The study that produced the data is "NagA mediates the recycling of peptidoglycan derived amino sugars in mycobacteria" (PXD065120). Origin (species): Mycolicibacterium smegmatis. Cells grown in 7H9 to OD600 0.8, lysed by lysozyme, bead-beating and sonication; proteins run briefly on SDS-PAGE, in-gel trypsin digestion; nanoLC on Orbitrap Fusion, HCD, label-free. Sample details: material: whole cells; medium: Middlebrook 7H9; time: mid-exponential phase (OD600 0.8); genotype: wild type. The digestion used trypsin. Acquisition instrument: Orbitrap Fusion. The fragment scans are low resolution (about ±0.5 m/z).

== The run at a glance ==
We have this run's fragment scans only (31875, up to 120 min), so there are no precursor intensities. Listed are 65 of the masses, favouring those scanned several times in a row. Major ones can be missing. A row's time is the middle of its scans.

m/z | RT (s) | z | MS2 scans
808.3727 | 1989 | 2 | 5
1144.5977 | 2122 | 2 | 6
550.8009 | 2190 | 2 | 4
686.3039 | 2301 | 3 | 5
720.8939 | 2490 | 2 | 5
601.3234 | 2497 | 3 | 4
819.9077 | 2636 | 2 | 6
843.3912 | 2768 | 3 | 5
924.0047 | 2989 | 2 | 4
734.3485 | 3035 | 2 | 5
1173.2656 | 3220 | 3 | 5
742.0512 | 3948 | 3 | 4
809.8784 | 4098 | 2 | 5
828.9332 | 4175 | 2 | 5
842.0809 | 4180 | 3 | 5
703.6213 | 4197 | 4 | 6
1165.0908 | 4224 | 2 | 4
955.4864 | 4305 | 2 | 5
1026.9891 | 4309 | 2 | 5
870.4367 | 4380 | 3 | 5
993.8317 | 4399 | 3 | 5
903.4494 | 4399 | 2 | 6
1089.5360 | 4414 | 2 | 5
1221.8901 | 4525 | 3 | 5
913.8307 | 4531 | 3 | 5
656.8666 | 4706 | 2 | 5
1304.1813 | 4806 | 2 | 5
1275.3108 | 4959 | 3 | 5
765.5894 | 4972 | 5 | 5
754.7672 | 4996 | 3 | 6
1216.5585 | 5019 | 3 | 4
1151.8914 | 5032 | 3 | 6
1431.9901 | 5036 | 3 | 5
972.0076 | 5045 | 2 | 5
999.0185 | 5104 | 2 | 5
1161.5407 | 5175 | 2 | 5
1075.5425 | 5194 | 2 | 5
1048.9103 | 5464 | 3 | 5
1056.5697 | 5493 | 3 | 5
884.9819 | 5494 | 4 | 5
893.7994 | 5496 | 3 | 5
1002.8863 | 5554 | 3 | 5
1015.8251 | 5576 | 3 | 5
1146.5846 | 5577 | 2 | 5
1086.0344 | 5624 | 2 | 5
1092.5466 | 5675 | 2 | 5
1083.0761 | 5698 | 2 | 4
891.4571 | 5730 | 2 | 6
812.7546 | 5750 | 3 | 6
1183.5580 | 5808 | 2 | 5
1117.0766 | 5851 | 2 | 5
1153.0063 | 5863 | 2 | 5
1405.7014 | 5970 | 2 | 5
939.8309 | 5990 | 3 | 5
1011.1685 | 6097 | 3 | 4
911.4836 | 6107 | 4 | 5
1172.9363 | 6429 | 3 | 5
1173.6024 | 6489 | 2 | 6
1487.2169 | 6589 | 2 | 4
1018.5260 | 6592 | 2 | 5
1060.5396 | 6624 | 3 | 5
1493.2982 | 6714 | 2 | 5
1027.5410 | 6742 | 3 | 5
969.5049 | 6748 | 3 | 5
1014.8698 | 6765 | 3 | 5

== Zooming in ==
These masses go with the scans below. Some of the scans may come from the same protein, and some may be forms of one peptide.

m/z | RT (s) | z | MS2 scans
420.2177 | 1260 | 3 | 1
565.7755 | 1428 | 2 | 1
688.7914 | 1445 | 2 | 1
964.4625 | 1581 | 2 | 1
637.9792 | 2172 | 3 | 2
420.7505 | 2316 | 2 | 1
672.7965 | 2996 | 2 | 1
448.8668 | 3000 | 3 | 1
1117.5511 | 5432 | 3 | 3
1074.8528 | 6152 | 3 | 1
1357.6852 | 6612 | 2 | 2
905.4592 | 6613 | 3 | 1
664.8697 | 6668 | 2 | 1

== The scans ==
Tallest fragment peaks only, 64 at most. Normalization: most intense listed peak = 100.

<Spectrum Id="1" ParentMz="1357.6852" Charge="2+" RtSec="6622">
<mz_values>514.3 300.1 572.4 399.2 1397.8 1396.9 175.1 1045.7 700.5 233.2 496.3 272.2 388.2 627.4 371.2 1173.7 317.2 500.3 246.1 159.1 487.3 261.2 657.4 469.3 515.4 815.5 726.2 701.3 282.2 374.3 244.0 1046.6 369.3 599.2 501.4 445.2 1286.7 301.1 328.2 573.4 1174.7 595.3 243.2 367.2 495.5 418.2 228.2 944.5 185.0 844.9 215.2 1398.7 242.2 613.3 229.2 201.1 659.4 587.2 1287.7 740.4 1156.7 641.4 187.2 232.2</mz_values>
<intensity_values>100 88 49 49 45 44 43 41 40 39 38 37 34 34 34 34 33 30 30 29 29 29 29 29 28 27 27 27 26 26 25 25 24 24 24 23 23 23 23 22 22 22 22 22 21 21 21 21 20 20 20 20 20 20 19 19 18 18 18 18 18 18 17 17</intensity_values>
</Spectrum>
Assignments: 175.1 [y1]; 246.1 [y2]; 317.2 [y3]; 388.2 [y4]; 501.4 [y5]; 572.4 [y6]; 700.5 [y7]; 815.5 [y8]; 944.5 [y9]; 1045.7 [y10]; 1173.7 [y11]; 1286.7 [y12]; 201.1 [b2]; 500.3 [b5]; 599.2 [b6]; 228.2 [y2-H2O]; 367.2 [b4-H2O]; 1156.7 [y11-NH3 or y21-H2O(2+)]; 573.4 [y6 iso1]; 1046.6 [y10 iso1]; 1174.7 [y11 iso1]; 1287.7 [y12 iso1]
Peptide: AEPSDVDVLFNQLLQTEDQALAAAR
Confidence: high
Protein: O-methyltransferase (MSMEI_0217, I7FCR3)

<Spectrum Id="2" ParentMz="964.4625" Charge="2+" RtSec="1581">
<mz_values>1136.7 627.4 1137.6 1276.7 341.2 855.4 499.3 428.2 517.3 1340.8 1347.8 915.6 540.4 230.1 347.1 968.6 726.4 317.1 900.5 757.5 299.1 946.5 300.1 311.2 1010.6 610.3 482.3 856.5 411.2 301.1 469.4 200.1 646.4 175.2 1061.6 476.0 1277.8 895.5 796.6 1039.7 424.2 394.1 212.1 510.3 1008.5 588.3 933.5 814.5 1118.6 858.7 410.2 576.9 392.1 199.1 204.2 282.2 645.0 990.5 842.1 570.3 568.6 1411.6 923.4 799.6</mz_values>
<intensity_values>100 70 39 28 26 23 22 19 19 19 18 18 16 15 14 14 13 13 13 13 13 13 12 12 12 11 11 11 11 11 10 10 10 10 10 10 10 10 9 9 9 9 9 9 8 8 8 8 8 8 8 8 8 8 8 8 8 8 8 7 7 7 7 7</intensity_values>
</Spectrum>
Assignments: 204.2 [y2]; 341.2 [y3]; 469.4 [y4]; 540.4 [y5]; 627.4 [y6]; 726.4 [y7]; 855.4 [y8]; 968.6 [y9]; 1039.7 [y10]; 1136.7 [y11]; 1340.8 [y13]; 1411.6 [y14]; 517.3 [b5]; 588.3 [b6]; 610.3 [y6-NH3]; 199.1 [b2-H2O]; 200.1 [b2-NH3]; 428.2 [b4-H2O]; 499.3 [b5-H2O]; 570.3 [b6-H2O]; 1137.6 [y11 iso1]
Peptide: ESTQAAGM[Oxidation]PAIEVSAQHGK
Confidence: high
Protein: O-methyltransferase (MSMEI_0217, I7FCR3)

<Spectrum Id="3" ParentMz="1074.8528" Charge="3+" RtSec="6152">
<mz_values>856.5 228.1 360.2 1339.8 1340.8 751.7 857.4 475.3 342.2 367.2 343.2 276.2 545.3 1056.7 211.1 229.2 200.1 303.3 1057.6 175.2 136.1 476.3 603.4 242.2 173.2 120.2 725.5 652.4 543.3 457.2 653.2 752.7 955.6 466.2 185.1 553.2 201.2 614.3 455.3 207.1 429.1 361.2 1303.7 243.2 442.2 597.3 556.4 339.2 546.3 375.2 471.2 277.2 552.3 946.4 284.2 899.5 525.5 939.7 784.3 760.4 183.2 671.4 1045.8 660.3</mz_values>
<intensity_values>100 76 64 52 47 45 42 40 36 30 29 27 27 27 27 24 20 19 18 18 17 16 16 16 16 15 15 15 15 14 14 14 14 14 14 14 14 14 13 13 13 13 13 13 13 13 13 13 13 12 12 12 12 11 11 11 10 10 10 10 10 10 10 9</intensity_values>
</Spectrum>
Assignments: 175.2 [y1]; 303.3 [y3]; 545.3 [y5]; 660.3 [y6]; 856.5 [y8]; 955.6 [y9]; 1056.7 [y10]; 1339.8 [y13]; 173.2 [b2]; 543.3 [b5]; 614.3 [b6]; 671.4 [b7]; 784.3 [b8]; 899.5 [b9]; 228.1 [y2-H2O]; 120.2 [immonium F]; 136.1 [immonium Y]; 546.3 [y5 iso1]; 857.4 [y8 iso1]; 1057.6 [y10 iso1]
Peptide: TALQEAGIDYDSADASFQPSVTVPVDLEGAR
Confidence: fairly high
Protein: Probable transcriptional regulatory protein MSMEG_2940/MSMEI_2866 (MSMEG_2940, A0QWH1)

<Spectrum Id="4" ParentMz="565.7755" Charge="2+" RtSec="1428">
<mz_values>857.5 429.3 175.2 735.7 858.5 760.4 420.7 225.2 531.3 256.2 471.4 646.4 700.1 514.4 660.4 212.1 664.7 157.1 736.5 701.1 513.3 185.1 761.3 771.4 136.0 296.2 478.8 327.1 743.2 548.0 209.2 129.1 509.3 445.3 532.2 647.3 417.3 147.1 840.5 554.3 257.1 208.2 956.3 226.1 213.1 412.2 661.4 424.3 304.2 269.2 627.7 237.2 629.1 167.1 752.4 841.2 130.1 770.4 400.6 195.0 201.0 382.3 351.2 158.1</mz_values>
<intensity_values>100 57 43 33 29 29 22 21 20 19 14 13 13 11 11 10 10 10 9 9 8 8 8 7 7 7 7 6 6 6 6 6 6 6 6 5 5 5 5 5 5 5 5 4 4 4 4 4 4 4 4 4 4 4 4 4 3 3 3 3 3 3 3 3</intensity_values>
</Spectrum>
Assignments: 304.2 [y2]; 417.3 [y3]; 531.3 [y4]; 646.4 [y5]; 760.4 [y6]; 857.5 [y7]; 429.3 [y7(2+)]; 514.4 [y4-NH3]; 840.5 [y7-NH3]; 256.2 [b3-H2O]; 147.1 [a2]; 157.1 [b2-H2O or y1-H2O]; 175.2 [y1 or b2]; 513.3 [y4-H2O or y9-H2O(2+)]; 532.2 [y4 iso1]; 647.3 [y5 iso1]; 761.3 [y6 iso1]; 858.5 [y7 iso1]
Peptide: SSVPNDNIER
Confidence: high
Protein: Probable transcriptional regulatory protein MSMEG_2940/MSMEI_2866 (MSMEG_2940, A0QWH1)

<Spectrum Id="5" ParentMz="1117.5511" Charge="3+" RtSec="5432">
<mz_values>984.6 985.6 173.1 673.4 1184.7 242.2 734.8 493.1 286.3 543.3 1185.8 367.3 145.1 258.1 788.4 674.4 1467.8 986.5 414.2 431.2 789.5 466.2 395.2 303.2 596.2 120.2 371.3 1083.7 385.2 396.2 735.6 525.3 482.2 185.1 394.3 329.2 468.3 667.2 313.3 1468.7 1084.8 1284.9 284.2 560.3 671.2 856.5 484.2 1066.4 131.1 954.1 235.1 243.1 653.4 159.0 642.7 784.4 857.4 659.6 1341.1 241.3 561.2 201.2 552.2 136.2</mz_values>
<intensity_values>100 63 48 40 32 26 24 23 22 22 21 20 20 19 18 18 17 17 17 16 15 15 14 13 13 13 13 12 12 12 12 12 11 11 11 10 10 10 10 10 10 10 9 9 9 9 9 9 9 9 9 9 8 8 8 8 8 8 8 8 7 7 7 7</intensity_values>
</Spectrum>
Against scan 3, the neutral mass is about 128.09 Da heavier. The peaks in common include that scan's b2, b5, b7 and b8. Shifted by that mass: scan 3's y1 to 303.2 (y2 here), y3 to 431.2 (y4 here), y5 to 673.4 (y6 here), y6 to 788.4 (y7 here), y8 to 984.6 (y9 here).
Assignments: 303.2 [y2]; 431.2 [y4]; 560.3 [y5]; 673.4 [y6]; 788.4 [y7]; 984.6 [y9]; 493.1 [y9(2+)]; 1083.7 [y10]; 1184.7 [y11]; 1467.8 [y14]; 856.5 [y24(3+)]; 1341.1 [y25(2+)]; 173.1 [b2]; 286.3 [b3]; 414.2 [b4]; 543.3 [b5]; 671.2 [b7]; 784.4 [b8]; 525.3 [b5-H2O]; 596.2 [b6-H2O]; 653.4 [b7-H2O]; 145.1 [a2]; 258.1 [a3]; 120.2 [immonium F]; 136.2 [immonium Y]; 674.4 [y6 iso1]; 985.6 [y9 iso1]; 1084.8 [y10 iso1]; 1185.8 [y11 iso1]; 1468.7 [y14 iso1]
Peptide: TALQEAGIDYDSADASFQPSVTVPVDLEGARK
Confidence: high
Protein: Probable transcriptional regulatory protein MSMEG_2940/MSMEI_2866 (MSMEG_2940, A0QWH1)

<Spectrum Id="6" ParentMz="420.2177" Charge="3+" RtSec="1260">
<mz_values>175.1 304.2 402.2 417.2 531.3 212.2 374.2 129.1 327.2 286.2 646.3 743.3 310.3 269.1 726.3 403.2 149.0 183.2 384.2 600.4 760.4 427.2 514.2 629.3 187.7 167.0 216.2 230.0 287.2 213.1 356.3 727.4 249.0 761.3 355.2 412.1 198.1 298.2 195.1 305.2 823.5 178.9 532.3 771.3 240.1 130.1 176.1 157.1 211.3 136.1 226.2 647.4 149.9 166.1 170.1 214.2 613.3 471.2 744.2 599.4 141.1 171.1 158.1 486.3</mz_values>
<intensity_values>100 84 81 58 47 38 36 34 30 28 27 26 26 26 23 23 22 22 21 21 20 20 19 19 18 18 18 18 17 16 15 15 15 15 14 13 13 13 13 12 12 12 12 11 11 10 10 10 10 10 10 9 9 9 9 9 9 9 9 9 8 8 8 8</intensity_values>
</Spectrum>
Compared with scan 4, the neutral mass is about 128.09 Da heavier. Recurring here: that scan's y2, y3, y4, y5 and y6.
Assignments: 175.1 [y1]; 304.2 [y2]; 417.2 [y3]; 531.3 [y4]; 646.3 [y5]; 760.4 [y6]; 216.2 [b2]; 402.2 [b4]; 613.3 [b6]; 198.1 [b2-H2O]; 384.2 [b4-H2O]; 374.2 [a4]; 403.2 [b4 iso1]; 532.3 [y4 iso1]; 647.4 [y5 iso1]
Peptide: KSSVPNDNIER
Confidence: high
Protein: Probable transcriptional regulatory protein MSMEG_2940/MSMEI_2866 (MSMEG_2940, A0QWH1)

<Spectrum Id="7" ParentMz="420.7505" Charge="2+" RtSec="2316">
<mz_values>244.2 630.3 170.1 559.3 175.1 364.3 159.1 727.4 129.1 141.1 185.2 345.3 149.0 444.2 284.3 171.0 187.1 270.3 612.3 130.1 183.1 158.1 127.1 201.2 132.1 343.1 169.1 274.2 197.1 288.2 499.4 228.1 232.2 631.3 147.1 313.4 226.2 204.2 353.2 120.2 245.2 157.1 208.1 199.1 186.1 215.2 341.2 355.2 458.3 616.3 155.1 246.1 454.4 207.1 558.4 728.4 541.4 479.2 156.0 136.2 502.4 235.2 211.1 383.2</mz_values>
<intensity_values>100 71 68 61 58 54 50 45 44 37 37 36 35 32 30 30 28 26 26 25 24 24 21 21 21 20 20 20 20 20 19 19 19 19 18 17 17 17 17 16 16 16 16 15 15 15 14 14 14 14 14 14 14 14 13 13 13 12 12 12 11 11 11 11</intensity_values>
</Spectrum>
Assignments: 175.1 [y1]; 232.2 [y2]; 345.3 [y3]; 444.2 [y4]; 559.3 [y5]; 630.3 [y6]; 727.4 [y7]; 364.3 [y7(2+)]; 211.1 [b2]; 157.1 [y1-H2O]; 158.1 [y1-NH3]; 612.3 [y6-H2O]; 183.1 [a2]; 631.3 [y6 iso1]; 728.4 [y7 iso1]
Peptide: IPADVLGR
Confidence: fairly high

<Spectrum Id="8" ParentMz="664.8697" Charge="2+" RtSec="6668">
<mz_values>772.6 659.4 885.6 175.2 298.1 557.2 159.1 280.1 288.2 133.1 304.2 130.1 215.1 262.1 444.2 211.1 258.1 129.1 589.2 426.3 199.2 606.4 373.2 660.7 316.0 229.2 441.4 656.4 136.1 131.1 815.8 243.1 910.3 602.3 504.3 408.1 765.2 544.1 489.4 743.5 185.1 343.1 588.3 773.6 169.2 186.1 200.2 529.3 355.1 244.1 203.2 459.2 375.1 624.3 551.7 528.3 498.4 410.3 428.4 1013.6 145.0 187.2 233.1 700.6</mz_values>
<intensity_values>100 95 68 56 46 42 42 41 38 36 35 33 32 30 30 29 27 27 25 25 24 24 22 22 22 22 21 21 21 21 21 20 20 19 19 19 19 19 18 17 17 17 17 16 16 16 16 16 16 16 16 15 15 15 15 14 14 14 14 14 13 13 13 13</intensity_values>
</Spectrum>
Assignments: 175.2 [y1]; 304.2 [y2]; 557.2 [y4]; 1013.6 [y8]; 229.2 [b2]; 316.0 [b3]; 659.4 [b6]; 772.6 [b7]; 211.1 [b2-H2O]; 298.1 [b3-H2O]; 288.2 [a3]; 773.6 [b7 iso1]
Peptide: DLSFVPLRPER
Confidence: medium
Next best: MAIQTRPERAR, very low
More than one peptide fits the precursor and some of the fragments.
Protein: DNA ligase C2 (ligC2, A0R5T3), if the peptide is right

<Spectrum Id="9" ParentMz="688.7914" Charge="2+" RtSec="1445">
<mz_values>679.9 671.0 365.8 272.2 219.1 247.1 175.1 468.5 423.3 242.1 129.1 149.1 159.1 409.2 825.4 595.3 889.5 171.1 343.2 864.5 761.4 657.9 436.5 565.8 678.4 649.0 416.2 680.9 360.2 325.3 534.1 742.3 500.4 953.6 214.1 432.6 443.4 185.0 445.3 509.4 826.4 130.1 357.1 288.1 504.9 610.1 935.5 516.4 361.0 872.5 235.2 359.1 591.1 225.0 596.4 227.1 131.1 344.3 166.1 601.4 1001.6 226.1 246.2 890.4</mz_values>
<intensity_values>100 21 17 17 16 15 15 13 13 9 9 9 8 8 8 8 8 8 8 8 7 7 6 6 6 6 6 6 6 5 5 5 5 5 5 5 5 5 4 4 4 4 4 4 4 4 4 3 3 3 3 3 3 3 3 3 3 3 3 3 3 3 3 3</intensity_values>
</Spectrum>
Assignments: 175.1 [y1]; 272.2 [y2]; 409.2 [y3]; 595.3 [y5]; 742.3 [y6]; 889.5 [y7]; 247.1 [b2]; 360.2 [b3]; 219.1 [a2]; 679.9 [p-H2O(2+)]; 596.4 [y5 iso1]; 890.4 [y7 iso1]
Peptide: DMLQM[Oxidation]M[Oxidation]GEHPR
Confidence: high
Protein: O-methyltransferase (MSMEI_0217, I7FCR3)

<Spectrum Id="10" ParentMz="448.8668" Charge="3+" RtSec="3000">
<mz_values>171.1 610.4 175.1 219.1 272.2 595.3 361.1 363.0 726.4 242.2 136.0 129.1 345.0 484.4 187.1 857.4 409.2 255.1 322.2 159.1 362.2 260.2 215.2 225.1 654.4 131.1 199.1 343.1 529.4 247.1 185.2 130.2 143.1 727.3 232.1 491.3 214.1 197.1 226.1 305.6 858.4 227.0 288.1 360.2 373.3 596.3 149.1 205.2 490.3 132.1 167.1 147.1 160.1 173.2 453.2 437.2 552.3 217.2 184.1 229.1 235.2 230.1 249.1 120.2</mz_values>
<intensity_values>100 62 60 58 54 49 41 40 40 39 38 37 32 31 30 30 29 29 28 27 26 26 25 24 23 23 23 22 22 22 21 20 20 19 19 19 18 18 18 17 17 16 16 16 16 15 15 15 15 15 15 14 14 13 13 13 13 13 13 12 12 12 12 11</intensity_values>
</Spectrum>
Relative to scan 9, this peptide measures about 31.99 Da lighter. Shared peaks include scan 9's b2, b3, y1, y2, y3 and y5. Shifted by that mass: that scan's y7 to 857.4.
Assignments: 175.1 [y1]; 272.2 [y2]; 409.2 [y3]; 205.2 [y3(2+)]; 595.3 [y5]; 726.4 [y6]; 857.4 [y7]; 247.1 [b2]; 360.2 [b3]; 255.1 [y2-NH3]; 229.1 [b2-H2O]; 219.1 [a2]; 596.3 [y5 iso1]; 727.3 [y6 iso1]; 858.4 [y7 iso1]
Peptide: DMLQMMGEHPR
Confidence: high
Protein: O-methyltransferase (MSMEI_0217, I7FCR3)

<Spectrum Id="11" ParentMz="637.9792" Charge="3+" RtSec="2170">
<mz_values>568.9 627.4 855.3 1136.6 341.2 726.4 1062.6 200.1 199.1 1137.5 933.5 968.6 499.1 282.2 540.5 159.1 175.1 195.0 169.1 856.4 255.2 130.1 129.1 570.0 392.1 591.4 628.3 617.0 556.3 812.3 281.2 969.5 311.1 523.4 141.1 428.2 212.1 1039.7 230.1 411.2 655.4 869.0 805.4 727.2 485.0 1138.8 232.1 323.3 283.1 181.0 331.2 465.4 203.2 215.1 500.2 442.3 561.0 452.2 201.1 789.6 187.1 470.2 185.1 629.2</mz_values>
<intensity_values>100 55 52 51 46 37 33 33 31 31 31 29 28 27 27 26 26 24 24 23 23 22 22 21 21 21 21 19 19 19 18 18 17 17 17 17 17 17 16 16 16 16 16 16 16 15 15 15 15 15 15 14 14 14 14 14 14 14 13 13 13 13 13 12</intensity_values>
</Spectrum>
Compared with scan 2, this peptide measures about 15.99 Da lighter. The peaks in common include scan 2's y3, y6, y7, y9 and y11.
Assignments: 341.2 [y3]; 627.4 [y6]; 726.4 [y7]; 968.6 [y9]; 485.0 [y9(2+)]; 1136.6 [y11]; 568.9 [y11(2+)]; 129.1 [y1-H2O]; 130.1 [y1-NH3]; 187.1 [y2-NH3]; 199.1 [b2-H2O]; 855.3 [y8 or b17(2+)]; 628.3 [y6 iso1]; 727.2 [y7 iso1]; 969.5 [y9 iso1]; 1137.5 [y11 iso1]
Peptide: ESTQAAGMPAIEVSAQHGK
Confidence: fairly high
Protein: O-methyltransferase (MSMEI_0217, I7FCR3)

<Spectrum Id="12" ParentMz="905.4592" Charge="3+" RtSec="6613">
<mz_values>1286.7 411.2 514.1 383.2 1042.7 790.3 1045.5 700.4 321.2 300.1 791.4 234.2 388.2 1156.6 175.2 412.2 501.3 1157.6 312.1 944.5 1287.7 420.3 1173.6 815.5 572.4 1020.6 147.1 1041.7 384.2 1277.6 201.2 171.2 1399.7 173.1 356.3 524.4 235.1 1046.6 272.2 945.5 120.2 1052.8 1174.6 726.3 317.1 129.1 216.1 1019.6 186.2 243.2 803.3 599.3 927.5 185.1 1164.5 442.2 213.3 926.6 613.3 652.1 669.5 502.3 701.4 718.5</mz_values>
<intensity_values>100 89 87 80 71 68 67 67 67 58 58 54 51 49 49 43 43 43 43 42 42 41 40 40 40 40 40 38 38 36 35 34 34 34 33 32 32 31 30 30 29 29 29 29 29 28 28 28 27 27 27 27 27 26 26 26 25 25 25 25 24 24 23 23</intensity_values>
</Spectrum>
Same neutral mass as scan 1, in a different charge state and at about the same time. Recurring here: scan 1's y5, y6, y7, y8, y9, y10, y11 and y12.
Assignments: 175.2 [y1]; 317.1 [y3]; 388.2 [y4]; 501.3 [y5]; 572.4 [y6]; 700.4 [y7]; 815.5 [y8]; 944.5 [y9]; 1045.5 [y10]; 1173.6 [y11]; 1286.7 [y12]; 1399.7 [y13]; 201.2 [b2]; 599.3 [b6]; 1164.5 [b21(2+)]; 927.5 [y9-NH3]; 173.1 [a2]; 926.6 [b9 or y9-H2O]; 120.2 [immonium F]; 701.4 [y7 iso1]; 945.5 [y9 iso1]; 1046.6 [y10 iso1]; 1174.6 [y11 iso1]; 1287.7 [y12 iso1]
Peptide: AEPSDVDVLFNQLLQTEDQALAAAR
Confidence: high
Protein: O-methyltransferase (MSMEI_0217, I7FCR3)

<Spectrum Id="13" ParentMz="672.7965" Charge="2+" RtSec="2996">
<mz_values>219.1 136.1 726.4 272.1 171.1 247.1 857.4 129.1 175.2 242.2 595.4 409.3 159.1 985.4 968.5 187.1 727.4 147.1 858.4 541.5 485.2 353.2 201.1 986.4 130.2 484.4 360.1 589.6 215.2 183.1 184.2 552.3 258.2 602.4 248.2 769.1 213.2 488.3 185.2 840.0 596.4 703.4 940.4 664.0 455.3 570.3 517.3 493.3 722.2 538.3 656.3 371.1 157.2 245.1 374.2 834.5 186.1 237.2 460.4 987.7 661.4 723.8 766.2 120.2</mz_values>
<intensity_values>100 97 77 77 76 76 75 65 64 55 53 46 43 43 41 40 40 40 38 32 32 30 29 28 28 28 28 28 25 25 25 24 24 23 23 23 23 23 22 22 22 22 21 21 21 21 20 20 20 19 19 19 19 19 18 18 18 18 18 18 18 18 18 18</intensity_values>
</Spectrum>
Same neutral mass as scan 10, in a different charge state and at about the same time. Shared peaks include scan 10's b2, b3, y1, y2, y3, y5, y6 and y7.
Assignments: 175.2 [y1]; 272.1 [y2]; 409.3 [y3]; 538.3 [y4]; 595.4 [y5]; 726.4 [y6]; 857.4 [y7]; 985.4 [y8]; 493.3 [y8(2+)]; 247.1 [b2]; 360.1 [b3]; 488.3 [b4]; 157.2 [y1-H2O]; 219.1 [a2]; 664.0 [p-H2O(2+)]; 596.4 [y5 iso1]; 727.4 [y6 iso1]; 858.4 [y7 iso1]; 986.4 [y8 iso1]
Peptide: DMLQMMGEHPR
Confidence: high
Protein: O-methyltransferase (MSMEI_0217, I7FCR3)

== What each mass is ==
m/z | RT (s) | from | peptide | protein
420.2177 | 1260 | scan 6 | KSSVPNDNIER | MSMEG_2940
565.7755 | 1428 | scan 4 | SSVPNDNIER | MSMEG_2940
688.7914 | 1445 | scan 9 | DMLQM[Oxidation]M[Oxidation]GEHPR | O-methyltransferase (I7FCR3)
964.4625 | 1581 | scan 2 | ESTQAAGM[Oxidation]PAIEVSAQHGK | O-methyltransferase (I7FCR3)
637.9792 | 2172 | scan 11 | ESTQAAGMPAIEVSAQHGK | O-methyltransferase (I7FCR3)
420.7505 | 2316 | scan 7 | IPADVLGR | -
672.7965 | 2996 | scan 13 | DMLQMMGEHPR | O-methyltransferase (I7FCR3)
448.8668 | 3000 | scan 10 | DMLQMMGEHPR | O-methyltransferase (I7FCR3)
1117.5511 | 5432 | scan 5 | TALQEAGIDYDSADASFQPSVTVPVDLEGARK | MSMEG_2940
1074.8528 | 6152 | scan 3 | TALQEAGIDYDSADASFQPSVTVPVDLEGAR | MSMEG_2940
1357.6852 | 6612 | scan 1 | AEPSDVDVLFNQLLQTEDQALAAAR | O-methyltransferase (I7FCR3)
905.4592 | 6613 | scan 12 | AEPSDVDVLFNQLLQTEDQALAAAR | O-methyltransferase (I7FCR3)
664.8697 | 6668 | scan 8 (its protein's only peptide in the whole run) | DLSFVPLRPER (uncertain) | ligC2, if the peptide is right (rests on one peptide)

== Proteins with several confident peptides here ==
- Scans 1, 2, 9, 10, 11, 12 and 13: 3 peptides of O-methyltransferase (MSMEI_0217, I7FCR3). These scans cover residues 2-45 and 185-195 of its 218 residues.
- Scans 3, 4, 5 and 6: 4 peptides of Probable transcriptional regulatory protein MSMEG_2940/MSMEI_2866 (MSMEG_2940, A0QWH1). These scans cover residues 58-68 and 186-217 of its 251 residues.